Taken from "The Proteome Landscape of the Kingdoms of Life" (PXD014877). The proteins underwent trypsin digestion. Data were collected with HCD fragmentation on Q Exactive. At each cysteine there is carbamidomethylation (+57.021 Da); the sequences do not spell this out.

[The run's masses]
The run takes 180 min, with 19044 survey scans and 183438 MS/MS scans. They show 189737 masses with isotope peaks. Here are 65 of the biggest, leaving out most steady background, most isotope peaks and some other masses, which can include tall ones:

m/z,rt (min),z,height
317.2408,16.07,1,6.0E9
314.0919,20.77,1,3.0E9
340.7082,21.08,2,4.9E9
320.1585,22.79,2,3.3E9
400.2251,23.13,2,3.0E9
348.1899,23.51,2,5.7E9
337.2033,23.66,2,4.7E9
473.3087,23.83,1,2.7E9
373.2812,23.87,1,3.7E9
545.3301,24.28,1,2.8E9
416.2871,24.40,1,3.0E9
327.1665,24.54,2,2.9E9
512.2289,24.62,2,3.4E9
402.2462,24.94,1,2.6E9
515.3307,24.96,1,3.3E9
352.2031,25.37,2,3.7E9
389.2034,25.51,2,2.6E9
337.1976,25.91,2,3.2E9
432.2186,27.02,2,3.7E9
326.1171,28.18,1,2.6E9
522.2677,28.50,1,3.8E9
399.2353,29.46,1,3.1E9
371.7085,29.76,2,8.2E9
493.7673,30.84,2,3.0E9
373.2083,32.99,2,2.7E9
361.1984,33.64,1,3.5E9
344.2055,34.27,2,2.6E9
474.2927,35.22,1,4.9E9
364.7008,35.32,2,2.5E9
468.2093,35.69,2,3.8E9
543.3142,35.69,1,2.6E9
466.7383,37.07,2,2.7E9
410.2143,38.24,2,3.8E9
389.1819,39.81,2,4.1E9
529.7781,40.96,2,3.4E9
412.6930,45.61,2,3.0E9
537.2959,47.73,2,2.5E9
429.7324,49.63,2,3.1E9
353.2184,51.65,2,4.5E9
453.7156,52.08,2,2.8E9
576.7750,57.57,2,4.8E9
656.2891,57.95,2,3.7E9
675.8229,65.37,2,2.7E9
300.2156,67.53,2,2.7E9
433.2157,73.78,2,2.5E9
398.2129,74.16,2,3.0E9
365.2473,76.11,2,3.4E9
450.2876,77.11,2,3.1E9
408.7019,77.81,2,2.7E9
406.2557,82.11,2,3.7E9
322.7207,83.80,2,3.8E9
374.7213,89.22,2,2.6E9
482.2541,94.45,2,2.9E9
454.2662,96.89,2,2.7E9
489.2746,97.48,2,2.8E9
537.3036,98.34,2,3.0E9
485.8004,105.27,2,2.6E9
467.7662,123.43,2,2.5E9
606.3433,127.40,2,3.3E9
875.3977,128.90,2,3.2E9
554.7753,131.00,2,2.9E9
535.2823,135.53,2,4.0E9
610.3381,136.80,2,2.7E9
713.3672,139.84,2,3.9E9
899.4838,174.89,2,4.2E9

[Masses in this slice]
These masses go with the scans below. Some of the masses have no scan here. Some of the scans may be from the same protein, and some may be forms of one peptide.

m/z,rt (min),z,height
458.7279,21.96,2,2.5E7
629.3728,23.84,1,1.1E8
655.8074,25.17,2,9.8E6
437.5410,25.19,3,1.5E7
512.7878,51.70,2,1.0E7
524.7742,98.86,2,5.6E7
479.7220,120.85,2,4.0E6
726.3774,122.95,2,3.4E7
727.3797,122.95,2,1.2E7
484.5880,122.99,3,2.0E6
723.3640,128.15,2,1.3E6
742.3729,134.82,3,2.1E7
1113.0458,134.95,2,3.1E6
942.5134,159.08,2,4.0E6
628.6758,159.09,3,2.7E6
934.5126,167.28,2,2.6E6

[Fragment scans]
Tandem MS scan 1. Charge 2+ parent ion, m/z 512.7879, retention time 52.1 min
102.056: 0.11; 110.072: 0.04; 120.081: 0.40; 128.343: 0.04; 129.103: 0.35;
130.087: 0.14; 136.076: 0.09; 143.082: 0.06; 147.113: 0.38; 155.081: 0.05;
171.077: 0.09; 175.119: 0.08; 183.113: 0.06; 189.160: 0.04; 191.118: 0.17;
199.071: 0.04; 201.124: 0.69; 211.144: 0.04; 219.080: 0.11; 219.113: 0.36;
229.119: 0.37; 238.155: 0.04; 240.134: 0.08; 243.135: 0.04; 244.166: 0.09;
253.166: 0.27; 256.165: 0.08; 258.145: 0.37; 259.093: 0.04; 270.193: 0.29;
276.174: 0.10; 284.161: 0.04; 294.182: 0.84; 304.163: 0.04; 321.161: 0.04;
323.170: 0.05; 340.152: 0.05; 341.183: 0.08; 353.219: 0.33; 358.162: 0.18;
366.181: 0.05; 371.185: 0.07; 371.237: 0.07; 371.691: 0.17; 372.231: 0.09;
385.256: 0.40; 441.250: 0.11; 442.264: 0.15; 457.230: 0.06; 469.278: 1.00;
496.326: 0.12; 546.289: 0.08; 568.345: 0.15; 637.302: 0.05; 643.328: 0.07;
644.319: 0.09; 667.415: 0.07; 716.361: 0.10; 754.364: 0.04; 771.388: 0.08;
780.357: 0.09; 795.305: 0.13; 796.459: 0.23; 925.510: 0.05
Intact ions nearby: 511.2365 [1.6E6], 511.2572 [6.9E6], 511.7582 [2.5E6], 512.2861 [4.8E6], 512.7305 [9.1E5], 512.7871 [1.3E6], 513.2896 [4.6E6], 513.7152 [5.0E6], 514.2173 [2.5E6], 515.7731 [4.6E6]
Annotated peaks: y1 +K = 147.11; y4 +PPQ = 469.28; y5 +V = 568.35; y6 +V = 667.42; y7 +E = 796.46; b2 +VE = 229.12; b3 +E = 358.16; b4 +V = 457.23; y1-18 = 129.10; y1-17 = 130.09; y2-17 = 258.15; b3-18 = 340.15; a2 = 201.12; int VPP = 294.18; int PPQ = 323.17; imm(E) = 102.06
Candidates:
* VEEVVPPQK (confidence 99%)
From: Zinc finger protein 346 (ZNF346, A0A8V0Y5K8)

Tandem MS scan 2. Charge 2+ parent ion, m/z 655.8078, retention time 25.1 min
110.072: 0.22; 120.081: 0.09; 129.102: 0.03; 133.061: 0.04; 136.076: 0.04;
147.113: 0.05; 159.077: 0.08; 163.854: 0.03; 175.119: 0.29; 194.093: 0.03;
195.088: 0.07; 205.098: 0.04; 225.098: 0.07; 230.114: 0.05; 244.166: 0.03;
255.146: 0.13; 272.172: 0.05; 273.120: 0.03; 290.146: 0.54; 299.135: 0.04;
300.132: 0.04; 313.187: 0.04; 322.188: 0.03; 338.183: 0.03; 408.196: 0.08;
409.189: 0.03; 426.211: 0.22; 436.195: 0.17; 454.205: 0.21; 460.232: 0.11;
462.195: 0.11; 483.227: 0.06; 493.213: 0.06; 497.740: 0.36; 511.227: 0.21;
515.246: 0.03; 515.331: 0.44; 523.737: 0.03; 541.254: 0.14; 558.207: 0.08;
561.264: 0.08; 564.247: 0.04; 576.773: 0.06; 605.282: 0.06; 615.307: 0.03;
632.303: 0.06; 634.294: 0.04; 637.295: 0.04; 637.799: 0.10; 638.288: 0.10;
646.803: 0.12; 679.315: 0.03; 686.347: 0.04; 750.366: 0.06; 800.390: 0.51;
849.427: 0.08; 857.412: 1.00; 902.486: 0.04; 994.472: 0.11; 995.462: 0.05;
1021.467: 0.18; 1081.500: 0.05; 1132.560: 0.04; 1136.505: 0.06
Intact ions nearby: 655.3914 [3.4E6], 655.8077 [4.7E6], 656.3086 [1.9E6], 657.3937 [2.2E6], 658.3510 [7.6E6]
Annotated peaks: y1 +R = 175.12; y2 +D = 290.15; y4 +GD = 462.20; y5 +V = 561.26; y6 +A = 632.30; y8 +PA = 800.39; y9 +G = 857.41; y10 +H = 994.47; y10^2 = 497.74; y11 +S = 1081.50; y11^2 = 541.25; y12^2 +A = 576.77; y13^2 +G = 605.28; b2 +TG = 159.08; b3 +A = 230.11; b5 +SH = 454.21; b6 +G = 511.23; b8 +PA = 679.32; b10 +AV = 849.43; b12 +GD = 1021.47; b13 +D = 1136.51; y2-17 = 273.12; b4-18 = 299.14; b5-18 = 436.20; b6-18 = 493.21; a5 = 426.21; precursor-18^2 = 646.80; int HG = 195.09; int SH = 225.10; imm(H) = 110.07
Candidates:
* TGASHGPAAVGDDR (confidence 99%)
From: RAB11 family interacting protein 5 (RAB11FIP5, A0A8V0Z6Q7)

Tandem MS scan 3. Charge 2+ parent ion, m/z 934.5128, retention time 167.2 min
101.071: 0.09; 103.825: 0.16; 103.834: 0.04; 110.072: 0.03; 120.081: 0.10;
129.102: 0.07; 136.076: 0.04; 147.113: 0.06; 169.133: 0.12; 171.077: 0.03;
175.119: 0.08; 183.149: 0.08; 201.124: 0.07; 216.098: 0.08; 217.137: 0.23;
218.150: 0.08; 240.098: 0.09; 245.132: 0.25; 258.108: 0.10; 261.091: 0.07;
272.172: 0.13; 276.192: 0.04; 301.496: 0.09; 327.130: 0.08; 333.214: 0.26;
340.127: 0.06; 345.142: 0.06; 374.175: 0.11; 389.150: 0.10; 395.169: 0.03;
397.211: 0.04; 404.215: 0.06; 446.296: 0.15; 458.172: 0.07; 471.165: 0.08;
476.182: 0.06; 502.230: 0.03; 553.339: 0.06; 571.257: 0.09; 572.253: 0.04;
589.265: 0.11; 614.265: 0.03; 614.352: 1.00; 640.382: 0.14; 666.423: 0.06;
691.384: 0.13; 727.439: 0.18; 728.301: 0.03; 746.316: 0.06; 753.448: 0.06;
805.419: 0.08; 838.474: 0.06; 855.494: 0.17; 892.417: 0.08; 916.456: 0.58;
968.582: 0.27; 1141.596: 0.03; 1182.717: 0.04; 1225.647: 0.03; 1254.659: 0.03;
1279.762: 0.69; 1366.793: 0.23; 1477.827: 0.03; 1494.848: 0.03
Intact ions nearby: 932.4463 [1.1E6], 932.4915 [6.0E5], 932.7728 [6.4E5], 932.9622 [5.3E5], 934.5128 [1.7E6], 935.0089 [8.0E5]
Annotated peaks: y1 +K = 147.11; y2 +A = 218.15; y4 +GE = 404.22; y6 +PL = 614.35; y7 +I = 727.44; y8 +Q = 855.49; y9 +L = 968.58; y11 +TL = 1182.72; y12 +P = 1279.76; y12^2 = 640.38; y13 +S = 1366.79; y14 +Q = 1494.85; b2 +IM = 245.13; b3 +E = 374.18; b4 +Q = 502.23; b5 +S = 589.27; b10 = 1141.60; y1-18 = 129.10; y2-17 = 201.12; y8-17 = 838.47; y14-17 = 1477.83; b5-18 = 571.26; a2 = 217.14; int QS = 216.10; int EQ-18 = 240.10; int EQ = 258.11; int ME = 261.09; int EQS-18 = 327.13; int EQS = 345.14; int MEQ = 389.15; int PLGE = 397.21; int MEQS = 476.18; int PTLLQ = 553.34; int PTLLQI = 666.42; imm(Q) = 101.07
Candidates:
* IMEQSPTLLQIPLGEAK (confidence 99%)
From: RAB11 family interacting protein 5 (RAB11FIP5, A0A8V0Z6Q7)

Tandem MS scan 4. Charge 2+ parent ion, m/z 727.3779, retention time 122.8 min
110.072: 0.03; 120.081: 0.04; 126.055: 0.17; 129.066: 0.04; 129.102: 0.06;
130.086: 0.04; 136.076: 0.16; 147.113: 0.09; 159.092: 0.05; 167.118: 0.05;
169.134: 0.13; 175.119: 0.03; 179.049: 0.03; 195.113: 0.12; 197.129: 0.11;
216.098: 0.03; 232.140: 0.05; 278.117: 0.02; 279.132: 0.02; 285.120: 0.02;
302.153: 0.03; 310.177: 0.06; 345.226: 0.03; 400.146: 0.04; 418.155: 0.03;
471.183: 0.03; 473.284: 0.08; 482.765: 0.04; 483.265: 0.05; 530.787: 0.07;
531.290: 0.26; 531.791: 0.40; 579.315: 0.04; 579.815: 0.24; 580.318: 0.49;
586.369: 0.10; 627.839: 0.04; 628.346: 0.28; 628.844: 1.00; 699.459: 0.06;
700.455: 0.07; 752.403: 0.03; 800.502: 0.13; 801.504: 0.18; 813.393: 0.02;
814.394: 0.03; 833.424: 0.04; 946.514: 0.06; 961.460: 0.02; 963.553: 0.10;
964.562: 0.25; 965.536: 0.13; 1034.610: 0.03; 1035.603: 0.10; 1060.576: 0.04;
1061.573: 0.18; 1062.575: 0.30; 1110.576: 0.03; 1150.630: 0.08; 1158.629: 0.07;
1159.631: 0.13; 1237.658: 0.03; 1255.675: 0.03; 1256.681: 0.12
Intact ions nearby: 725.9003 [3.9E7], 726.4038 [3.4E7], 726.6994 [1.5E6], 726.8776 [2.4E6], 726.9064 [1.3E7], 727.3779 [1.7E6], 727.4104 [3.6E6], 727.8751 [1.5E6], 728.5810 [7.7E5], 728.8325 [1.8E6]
Annotated peaks: y1 +R = 175.12; y2 +G = 232.14; y3 +L = 345.23; y4 +Q = 473.28; y5 +I = 586.37; y6 +I = 699.46; y7 +T = 800.50; y8 +Y = 963.55; y9 +A = 1034.61; b2 +AG = 129.07; b3 +S = 216.10; b5 +SD = 418.16; b4-18 = 285.12; b5-18 = 400.15; b6-18 = 471.18; b10-18 = 961.46; imm(Y) = 136.08; y7 M+1 = 801.50; y8 M+1 = 964.56
Candidates:
* AGSSDAYTIIQLGR isolated at M+2 (confidence 90%)
From: RAB11 family interacting protein 5 (RAB11FIP5, A0A8V0Z6Q7)

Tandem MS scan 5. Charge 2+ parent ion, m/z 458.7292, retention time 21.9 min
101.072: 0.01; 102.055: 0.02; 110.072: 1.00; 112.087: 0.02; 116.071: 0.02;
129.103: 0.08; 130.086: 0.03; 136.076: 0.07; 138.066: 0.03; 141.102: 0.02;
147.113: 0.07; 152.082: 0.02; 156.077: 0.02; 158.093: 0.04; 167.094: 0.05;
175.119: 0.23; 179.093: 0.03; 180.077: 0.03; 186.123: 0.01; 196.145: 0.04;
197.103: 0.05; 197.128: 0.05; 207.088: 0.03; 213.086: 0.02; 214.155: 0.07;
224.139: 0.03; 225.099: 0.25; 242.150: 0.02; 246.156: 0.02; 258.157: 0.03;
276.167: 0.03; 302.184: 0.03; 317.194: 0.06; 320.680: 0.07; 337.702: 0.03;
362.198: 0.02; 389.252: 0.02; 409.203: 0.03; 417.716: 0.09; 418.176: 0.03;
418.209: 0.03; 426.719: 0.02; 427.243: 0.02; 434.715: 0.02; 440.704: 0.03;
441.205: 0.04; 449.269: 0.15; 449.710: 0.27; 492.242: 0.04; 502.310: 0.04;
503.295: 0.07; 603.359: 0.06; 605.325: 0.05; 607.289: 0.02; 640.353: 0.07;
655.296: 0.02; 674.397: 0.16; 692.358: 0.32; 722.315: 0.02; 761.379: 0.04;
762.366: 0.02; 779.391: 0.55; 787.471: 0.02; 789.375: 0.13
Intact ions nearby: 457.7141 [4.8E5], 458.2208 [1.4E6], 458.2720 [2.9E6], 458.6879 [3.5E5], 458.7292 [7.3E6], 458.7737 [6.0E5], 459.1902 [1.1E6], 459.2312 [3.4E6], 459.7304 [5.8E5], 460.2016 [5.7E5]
Annotated peaks: y1 +R = 175.12; y4 +STE = 492.24; y5 +L = 605.33; y6 +S = 692.36; y7 +S = 779.39; b2 +HS = 225.10; y1-17 = 158.09; y7-18 = 761.38; y7-17 = 762.37; b2-18 = 207.09; a2 = 197.10; imm(E) = 102.06; imm(H) = 110.07; imm(R-17) = 112.09
Candidates:
* HSSLSTER (confidence 90%)
From: RAB11 family interacting protein 5 (RAB11FIP5, A0A8V0Z6Q7)

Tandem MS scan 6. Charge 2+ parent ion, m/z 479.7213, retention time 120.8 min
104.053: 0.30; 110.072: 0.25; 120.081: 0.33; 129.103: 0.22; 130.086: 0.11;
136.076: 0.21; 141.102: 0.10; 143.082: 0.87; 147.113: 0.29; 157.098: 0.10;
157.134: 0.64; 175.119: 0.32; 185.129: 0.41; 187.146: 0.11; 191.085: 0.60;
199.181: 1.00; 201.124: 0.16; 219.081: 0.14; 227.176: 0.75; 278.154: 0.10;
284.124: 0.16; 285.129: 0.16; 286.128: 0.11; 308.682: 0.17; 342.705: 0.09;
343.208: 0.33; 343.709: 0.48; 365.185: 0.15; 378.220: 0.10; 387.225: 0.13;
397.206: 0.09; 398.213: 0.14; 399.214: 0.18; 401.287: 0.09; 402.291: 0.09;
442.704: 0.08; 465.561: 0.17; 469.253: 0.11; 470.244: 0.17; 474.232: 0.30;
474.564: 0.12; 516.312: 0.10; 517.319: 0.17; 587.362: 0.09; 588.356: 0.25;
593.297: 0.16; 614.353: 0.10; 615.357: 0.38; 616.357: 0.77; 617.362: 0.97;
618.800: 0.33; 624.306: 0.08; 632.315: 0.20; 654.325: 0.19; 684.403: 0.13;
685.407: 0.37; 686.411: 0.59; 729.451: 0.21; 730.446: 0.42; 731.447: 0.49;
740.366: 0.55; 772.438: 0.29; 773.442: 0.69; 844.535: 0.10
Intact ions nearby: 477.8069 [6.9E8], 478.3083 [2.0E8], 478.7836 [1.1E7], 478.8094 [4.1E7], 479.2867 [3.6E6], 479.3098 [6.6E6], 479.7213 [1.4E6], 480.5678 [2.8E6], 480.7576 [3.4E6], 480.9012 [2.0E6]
Annotated peaks: y1 +K = 147.11; y2 +M = 278.15; y3 +S = 365.19; y5 +DL = 593.30; y6 +F = 740.37; b2 +SM = 219.08; y1-18 = 129.10; y1-17 = 130.09; a2 = 191.09; imm(M) = 104.05; imm(F) = 120.08
Candidates:
* SMFDLSMK (confidence 80%)
From: RAB11 family interacting protein 5 (RAB11FIP5, A0A8V0Z6Q7) (or a close relative), if the peptide is right

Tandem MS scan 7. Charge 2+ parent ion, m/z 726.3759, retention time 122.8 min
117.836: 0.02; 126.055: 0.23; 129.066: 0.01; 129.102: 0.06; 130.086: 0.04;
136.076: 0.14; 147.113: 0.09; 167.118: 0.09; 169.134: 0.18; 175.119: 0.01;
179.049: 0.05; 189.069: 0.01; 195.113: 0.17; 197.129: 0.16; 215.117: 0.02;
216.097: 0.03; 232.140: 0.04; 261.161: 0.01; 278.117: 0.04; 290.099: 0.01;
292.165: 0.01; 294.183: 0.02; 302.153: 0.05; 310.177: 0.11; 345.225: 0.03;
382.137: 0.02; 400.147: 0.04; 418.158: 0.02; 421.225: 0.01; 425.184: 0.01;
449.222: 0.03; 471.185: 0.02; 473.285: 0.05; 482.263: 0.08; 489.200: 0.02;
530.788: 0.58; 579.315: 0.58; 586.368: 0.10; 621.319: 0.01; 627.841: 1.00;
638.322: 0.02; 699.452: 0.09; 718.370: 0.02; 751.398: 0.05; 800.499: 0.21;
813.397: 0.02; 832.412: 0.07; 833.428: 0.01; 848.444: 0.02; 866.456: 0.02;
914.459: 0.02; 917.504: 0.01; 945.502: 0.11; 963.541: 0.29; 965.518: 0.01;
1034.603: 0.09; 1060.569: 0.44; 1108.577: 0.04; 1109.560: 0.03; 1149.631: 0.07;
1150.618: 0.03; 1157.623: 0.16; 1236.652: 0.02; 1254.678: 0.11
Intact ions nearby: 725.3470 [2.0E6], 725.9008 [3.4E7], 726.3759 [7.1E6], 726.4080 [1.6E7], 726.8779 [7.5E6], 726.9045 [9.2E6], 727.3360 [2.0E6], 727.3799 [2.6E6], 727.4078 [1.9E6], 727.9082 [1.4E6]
Annotated peaks: y1 +R = 175.12; y2 +G = 232.14; y3 +L = 345.23; y4 +Q = 473.29; y5 +I = 586.37; y6 +I = 699.45; y7 +T = 800.50; y9 +AY = 1034.60; y10 +D = 1149.63; y11 +S = 1236.65; b2 +AG = 129.07; b3 +S = 216.10; b5 +SD = 418.16; b6 +A = 489.20; y2-17 = 215.12; b5-18 = 400.15; b6-18 = 471.19; imm(Y) = 136.08
Candidates:
* AGSSDAYTIIQLGR (confidence 99%)
From: RAB11 family interacting protein 5 (RAB11FIP5, A0A8V0Z6Q7)

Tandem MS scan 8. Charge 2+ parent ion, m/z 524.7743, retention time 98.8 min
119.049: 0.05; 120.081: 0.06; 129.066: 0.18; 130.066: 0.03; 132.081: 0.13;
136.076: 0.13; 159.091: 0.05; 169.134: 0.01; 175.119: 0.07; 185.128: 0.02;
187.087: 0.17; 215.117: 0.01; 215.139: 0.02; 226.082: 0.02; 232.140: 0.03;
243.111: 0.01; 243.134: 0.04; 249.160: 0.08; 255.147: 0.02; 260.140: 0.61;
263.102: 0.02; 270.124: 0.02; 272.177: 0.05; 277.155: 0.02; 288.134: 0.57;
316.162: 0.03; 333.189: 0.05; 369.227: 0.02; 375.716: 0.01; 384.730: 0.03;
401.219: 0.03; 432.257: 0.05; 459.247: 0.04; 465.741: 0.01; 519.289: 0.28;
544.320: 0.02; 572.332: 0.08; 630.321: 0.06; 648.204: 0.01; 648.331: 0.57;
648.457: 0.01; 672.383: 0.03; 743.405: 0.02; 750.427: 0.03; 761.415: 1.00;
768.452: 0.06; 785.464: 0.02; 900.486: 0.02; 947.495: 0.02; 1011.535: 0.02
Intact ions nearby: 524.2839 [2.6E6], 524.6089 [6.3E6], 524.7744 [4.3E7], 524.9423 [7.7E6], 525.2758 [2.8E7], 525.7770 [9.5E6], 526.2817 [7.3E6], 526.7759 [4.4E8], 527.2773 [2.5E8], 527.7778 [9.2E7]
Annotated peaks: y1 +R = 175.12; y2 +G = 232.14; y3 +T = 333.19; y4 +V = 432.26; y5 +S = 519.29; y6 +E = 648.33; y7 +I = 761.42; y8 +W = 947.50; b2 +TW = 288.13; b3 +I = 401.22; y2-17 = 215.12; y3-17 = 316.16; y6-18 = 630.32; y7-18 = 743.41; y8-17^2 = 465.74; b2-18 = 270.12; a2 = 260.14; int IE-28 = 215.14; int IE = 243.13; imm(W) = 159.09
Candidates:
* TWIESVTGR (confidence 99%)
From: Calponin (CNN2, A0A8V1ABH4)
Probably mixed in: FDLQQLQR (2+), giving b2 = 263.10; y4 = 544.32; y5 = 672.38; y6 = 785.46; y7 = 900.49

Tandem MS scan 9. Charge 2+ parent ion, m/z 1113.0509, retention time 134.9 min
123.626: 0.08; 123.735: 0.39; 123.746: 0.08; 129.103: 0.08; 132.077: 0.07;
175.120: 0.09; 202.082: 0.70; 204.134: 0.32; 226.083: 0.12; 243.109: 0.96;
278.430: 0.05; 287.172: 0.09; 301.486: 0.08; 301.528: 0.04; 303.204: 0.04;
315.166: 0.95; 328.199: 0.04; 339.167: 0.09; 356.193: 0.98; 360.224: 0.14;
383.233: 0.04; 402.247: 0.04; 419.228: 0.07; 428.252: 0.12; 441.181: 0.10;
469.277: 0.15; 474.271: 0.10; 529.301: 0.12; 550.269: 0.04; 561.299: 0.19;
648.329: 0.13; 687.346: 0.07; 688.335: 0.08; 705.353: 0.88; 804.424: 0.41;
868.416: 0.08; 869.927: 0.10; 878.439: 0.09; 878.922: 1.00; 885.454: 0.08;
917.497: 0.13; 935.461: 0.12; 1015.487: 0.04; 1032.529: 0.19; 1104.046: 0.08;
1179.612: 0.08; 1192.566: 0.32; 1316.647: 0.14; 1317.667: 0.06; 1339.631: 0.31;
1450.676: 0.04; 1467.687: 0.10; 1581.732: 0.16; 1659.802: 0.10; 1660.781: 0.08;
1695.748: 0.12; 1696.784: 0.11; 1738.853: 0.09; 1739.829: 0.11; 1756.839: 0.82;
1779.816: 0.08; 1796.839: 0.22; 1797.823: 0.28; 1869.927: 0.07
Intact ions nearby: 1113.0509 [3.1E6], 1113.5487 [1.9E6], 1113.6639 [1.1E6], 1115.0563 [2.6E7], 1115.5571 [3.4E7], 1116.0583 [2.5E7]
Annotated peaks: y4 = 419.23; y5 +M = 550.27; y8 +SLQ = 878.44; y11 +STI = 1179.61; y12 +H = 1316.65; y15 +PMD = 1659.80; y16 +P = 1756.84; y16^2 = 878.92; y17 +L = 1869.93; y17^2 = 935.46; b2 +NQ = 243.11; b3 +I = 356.19; b4 +L = 469.28; y1-18 = 129.10; y16-18 = 1738.85; y16-17 = 1739.83; y16-18^2 = 869.93; b2-17 = 226.08; b3-17 = 339.17; a3 = 328.20; precursor-18^2 = 1104.05; int PPMD = 441.18
Candidates:
* NQILPPMDHSTISLQMGTNK (confidence 90%)
From: Calponin (CNN2, A0A8V1ABH4)

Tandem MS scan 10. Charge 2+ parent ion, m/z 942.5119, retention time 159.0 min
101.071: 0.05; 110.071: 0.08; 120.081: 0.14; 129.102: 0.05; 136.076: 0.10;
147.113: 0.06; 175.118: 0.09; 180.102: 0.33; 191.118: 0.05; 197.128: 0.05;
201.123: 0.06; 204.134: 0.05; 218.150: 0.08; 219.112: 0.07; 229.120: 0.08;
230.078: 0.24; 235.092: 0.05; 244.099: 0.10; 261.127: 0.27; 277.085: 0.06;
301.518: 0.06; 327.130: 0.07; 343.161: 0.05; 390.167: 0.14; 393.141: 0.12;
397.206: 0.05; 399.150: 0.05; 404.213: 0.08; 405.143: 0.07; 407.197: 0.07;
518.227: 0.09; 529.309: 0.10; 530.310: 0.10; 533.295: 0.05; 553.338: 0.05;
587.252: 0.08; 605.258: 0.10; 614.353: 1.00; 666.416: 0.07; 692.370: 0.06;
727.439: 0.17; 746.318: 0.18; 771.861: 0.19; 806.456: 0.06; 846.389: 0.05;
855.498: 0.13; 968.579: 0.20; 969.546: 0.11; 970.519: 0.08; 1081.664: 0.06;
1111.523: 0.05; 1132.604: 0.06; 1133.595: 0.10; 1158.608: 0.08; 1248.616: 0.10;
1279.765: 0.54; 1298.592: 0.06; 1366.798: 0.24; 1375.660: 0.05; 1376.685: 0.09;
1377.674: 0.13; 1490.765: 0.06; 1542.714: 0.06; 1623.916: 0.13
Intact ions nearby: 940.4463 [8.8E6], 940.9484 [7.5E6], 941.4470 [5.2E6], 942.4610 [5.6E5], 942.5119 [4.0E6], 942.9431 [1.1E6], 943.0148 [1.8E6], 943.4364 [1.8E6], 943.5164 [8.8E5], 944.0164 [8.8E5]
Against scan 3, the neutral mass is about 16.00 Da heavier. The peaks in common include scan 3's y2, y4, y6, y7, y8, y9, y12 and y13. Shifted by that mass: that scan's b2 to 261.13, b3 to 390.17, b4 to 518.23, b5 to 605.26.
Annotated peaks: y1 +K = 147.11; y2 +A = 218.15; y4 +GE = 404.21; y6 +PL = 614.35; y7 +I = 727.44; y8 +Q = 855.50; y9 +L = 968.58; y10 +L = 1081.66; y12 +PT = 1279.77; y13 +S = 1366.80; y15 +EQ = 1623.92; b2 +IM[+15.9949] = 261.13; b3 +E = 390.17; b4 +Q = 518.23; b5 +S = 605.26; y1-18 = 129.10; y2-17 = 201.12; b2-64 = 197.13; b5-18 = 587.25; int M[+15.9949]E = 277.09; int PLGE = 397.21; int M[+15.9949]EQ = 405.14; int PTLLQ = 553.34; int PTLLQI = 666.42; imm(Q) = 101.07
Candidates:
* IM[+15.9949]EQSPTLLQIPLGEAK (confidence 99%)
From: RAB11 family interacting protein 5 (RAB11FIP5, A0A8V0Z6Q7)

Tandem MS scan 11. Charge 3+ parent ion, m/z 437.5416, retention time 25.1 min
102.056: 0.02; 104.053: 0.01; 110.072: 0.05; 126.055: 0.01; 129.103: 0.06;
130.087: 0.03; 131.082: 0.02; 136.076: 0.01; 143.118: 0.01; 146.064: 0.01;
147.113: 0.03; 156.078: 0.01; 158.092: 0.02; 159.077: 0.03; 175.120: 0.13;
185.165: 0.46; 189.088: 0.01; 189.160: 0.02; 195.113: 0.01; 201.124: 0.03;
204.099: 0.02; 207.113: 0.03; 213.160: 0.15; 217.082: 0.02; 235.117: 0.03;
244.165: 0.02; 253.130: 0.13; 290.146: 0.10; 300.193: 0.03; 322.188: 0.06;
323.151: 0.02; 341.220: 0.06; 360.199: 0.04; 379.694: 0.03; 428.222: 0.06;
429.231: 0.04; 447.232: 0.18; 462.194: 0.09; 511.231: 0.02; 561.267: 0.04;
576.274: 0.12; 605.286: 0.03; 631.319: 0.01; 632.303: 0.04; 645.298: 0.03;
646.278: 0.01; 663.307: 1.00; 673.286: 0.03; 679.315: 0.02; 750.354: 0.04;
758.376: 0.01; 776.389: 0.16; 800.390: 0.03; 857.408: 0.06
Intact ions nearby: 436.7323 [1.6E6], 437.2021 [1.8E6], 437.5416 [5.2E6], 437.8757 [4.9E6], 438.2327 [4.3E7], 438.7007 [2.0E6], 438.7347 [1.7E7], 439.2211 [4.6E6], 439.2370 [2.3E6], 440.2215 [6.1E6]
The same neutral mass as scan 2, at another charge and at about the same time. The peaks in common include that scan's y1, y2, y4, y5, y6, y8, y9 and y13^2.
Annotated peaks: y1 +R = 175.12; y2 +D = 290.15; y4 +GD = 462.19; y5 +V = 561.27; y6 +A = 632.30; y8 +PA = 800.39; y9 +G = 857.41; y13^2 = 605.29; b2 +TG = 159.08; b6 = 511.23; b8 +PA = 679.32; b9 +A = 750.35; y1-17 = 158.09; a2 = 131.08; imm(H) = 110.07
Candidates:
* TGASHGPAAVGDDR (confidence 99%)
From: RAB11 family interacting protein 5 (RAB11FIP5, A0A8V0Z6Q7)

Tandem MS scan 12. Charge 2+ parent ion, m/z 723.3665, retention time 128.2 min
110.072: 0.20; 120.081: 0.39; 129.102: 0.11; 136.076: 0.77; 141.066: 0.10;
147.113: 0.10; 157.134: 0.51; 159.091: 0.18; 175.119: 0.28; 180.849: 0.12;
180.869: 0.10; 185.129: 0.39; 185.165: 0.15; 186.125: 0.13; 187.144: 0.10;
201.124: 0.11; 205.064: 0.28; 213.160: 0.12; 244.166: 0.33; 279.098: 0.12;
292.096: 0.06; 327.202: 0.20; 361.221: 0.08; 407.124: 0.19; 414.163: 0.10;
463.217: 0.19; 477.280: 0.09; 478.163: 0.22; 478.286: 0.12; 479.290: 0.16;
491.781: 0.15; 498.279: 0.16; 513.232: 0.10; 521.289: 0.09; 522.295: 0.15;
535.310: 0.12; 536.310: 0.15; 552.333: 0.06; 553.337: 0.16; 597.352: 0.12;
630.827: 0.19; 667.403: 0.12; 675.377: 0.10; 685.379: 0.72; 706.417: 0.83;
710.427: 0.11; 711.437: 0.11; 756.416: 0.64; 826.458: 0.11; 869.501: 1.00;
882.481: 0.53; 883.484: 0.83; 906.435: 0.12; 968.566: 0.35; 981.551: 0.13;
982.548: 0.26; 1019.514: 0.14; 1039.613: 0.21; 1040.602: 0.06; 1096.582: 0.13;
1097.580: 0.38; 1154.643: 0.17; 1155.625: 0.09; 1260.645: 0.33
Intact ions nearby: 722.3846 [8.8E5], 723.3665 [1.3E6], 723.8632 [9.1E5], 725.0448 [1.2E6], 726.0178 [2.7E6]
Annotated peaks: y1 +R = 175.12; y6 = 685.38; y7 +A = 756.42; y8 +L = 869.50; y9 +V = 968.57; y10 +A = 1039.61; y11 +D = 1154.64; b2 +M[+15.9949]G = 205.06; b3 +S = 292.10; b4 +D = 407.12; b5 +A = 478.16; b2-64 = 141.07; b5-64 = 414.16; b6-64 = 513.23; imm(W) = 159.09
Candidates:
* M[+15.9949]GSDAVLAPWAGVR (confidence 99%)
From: RAB11 family interacting protein 5 (RAB11FIP5, A0A8V0Z6Q7)
Probably mixed in: ALYDVGDIVHSVR (2+), giving b2 = 185.13; y3 = 361.22; b4 = 463.22; y4 = 498.28; y6 = 710.43; y8 = 882.48; y9 = 981.55; y10 = 1096.58

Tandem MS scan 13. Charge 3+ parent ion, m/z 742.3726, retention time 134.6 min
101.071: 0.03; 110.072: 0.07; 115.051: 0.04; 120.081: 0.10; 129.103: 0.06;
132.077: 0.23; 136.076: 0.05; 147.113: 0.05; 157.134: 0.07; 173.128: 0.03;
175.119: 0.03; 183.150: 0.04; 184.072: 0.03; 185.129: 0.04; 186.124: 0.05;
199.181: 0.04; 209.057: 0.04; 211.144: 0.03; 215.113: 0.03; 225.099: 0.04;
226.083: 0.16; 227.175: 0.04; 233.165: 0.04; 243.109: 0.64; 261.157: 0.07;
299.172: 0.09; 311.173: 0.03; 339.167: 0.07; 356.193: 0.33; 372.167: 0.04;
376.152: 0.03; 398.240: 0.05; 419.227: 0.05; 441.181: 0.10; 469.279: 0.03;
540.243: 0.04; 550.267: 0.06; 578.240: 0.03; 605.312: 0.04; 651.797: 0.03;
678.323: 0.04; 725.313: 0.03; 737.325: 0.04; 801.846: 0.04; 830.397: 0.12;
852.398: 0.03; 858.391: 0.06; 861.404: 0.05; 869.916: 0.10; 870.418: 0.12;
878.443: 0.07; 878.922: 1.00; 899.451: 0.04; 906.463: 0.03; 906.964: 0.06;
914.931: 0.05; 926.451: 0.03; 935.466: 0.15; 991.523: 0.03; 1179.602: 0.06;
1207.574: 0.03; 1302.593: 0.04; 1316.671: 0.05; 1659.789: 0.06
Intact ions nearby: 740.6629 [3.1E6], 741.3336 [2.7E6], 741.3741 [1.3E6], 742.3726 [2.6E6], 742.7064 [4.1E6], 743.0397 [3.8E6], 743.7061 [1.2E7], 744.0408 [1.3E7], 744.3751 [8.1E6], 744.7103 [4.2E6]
The same neutral mass as scan 9, at another charge and at about the same time. Shared peaks include that scan's y4, y5, y8, y11, y12, y15, y16^2 and y17^2.
Annotated peaks: y1 +K = 147.11; y2 +N = 261.16; y4 +GT = 419.23; y5 +M = 550.27; y6 +Q = 678.32; y8 +SL = 878.44; y9 +I = 991.52; y11 +ST = 1179.60; y12 +H = 1316.67; y15 +PMD = 1659.79; y15^2 = 830.40; y16^2 +P = 878.92; y17^2 +L = 935.47; b2 +NQ = 243.11; b3 +I = 356.19; b4 +L = 469.28; y1-18 = 129.10; y16-18^2 = 869.92; y16-17^2 = 870.42; b2-18 = 225.10; b2-17 = 226.08; b3-17 = 339.17; a2 = 215.11; int LP-28 = 183.15; int IL-28 = 199.18; int LP = 211.14; int IL = 227.18; int PPMD = 441.18; int PPMDH = 578.24; imm(Q) = 101.07; imm(H) = 110.07
Candidates:
* NQILPPMDHSTISLQMGTNK (confidence 99%)
From: Calponin (CNN2, A0A8V1ABH4)

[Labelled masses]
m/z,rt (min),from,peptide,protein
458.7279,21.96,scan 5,HSSLSTER,RAB11FIP5
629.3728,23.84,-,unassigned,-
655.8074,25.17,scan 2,TGASHGPAAVGDDR,RAB11FIP5
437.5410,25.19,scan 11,TGASHGPAAVGDDR,RAB11FIP5
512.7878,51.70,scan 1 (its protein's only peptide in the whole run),VEEVVPPQK,ZNF346 (rests on one peptide)
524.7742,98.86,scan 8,TWIESVTGR,CNN2
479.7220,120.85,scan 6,SMFDLSMK (uncertain),"RAB11FIP5 (or a close relative), if the peptide is right"
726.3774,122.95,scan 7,AGSSDAYTIIQLGR,RAB11FIP5
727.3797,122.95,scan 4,AGSSDAYTIIQLGR isolated at M+2,RAB11FIP5
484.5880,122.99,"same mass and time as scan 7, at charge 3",AGSSDAYTIIQLGR,RAB11FIP5
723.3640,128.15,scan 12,M[+15.9949]GSDAVLAPWAGVR,RAB11FIP5
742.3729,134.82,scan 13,NQILPPMDHSTISLQMGTNK,CNN2
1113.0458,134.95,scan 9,NQILPPMDHSTISLQMGTNK,CNN2
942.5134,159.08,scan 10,IM[+15.9949]EQSPTLLQIPLGEAK,RAB11FIP5
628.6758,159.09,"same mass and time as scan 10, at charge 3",IM[+15.9949]EQSPTLLQIPLGEAK,RAB11FIP5
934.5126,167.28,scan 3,IMEQSPTLLQIPLGEAK,RAB11FIP5

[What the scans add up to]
- Scans 2, 3, 4, 5, 7, 10, 11 and 12: 5 peptides of RAB11 family interacting protein 5 (RAB11FIP5, A0A8V0Z6Q7). These scans cover residues 43-56, 266-273, 477-490, 958-971 and 1458-1474 of its 1476 residues. Scan 6 may belong here too.
- Scans 8, 9 and 13: 2 peptides of Calponin (CNN2, A0A8V1ABH4). These scans cover residues 72-80 and 231-250 of its 341 residues.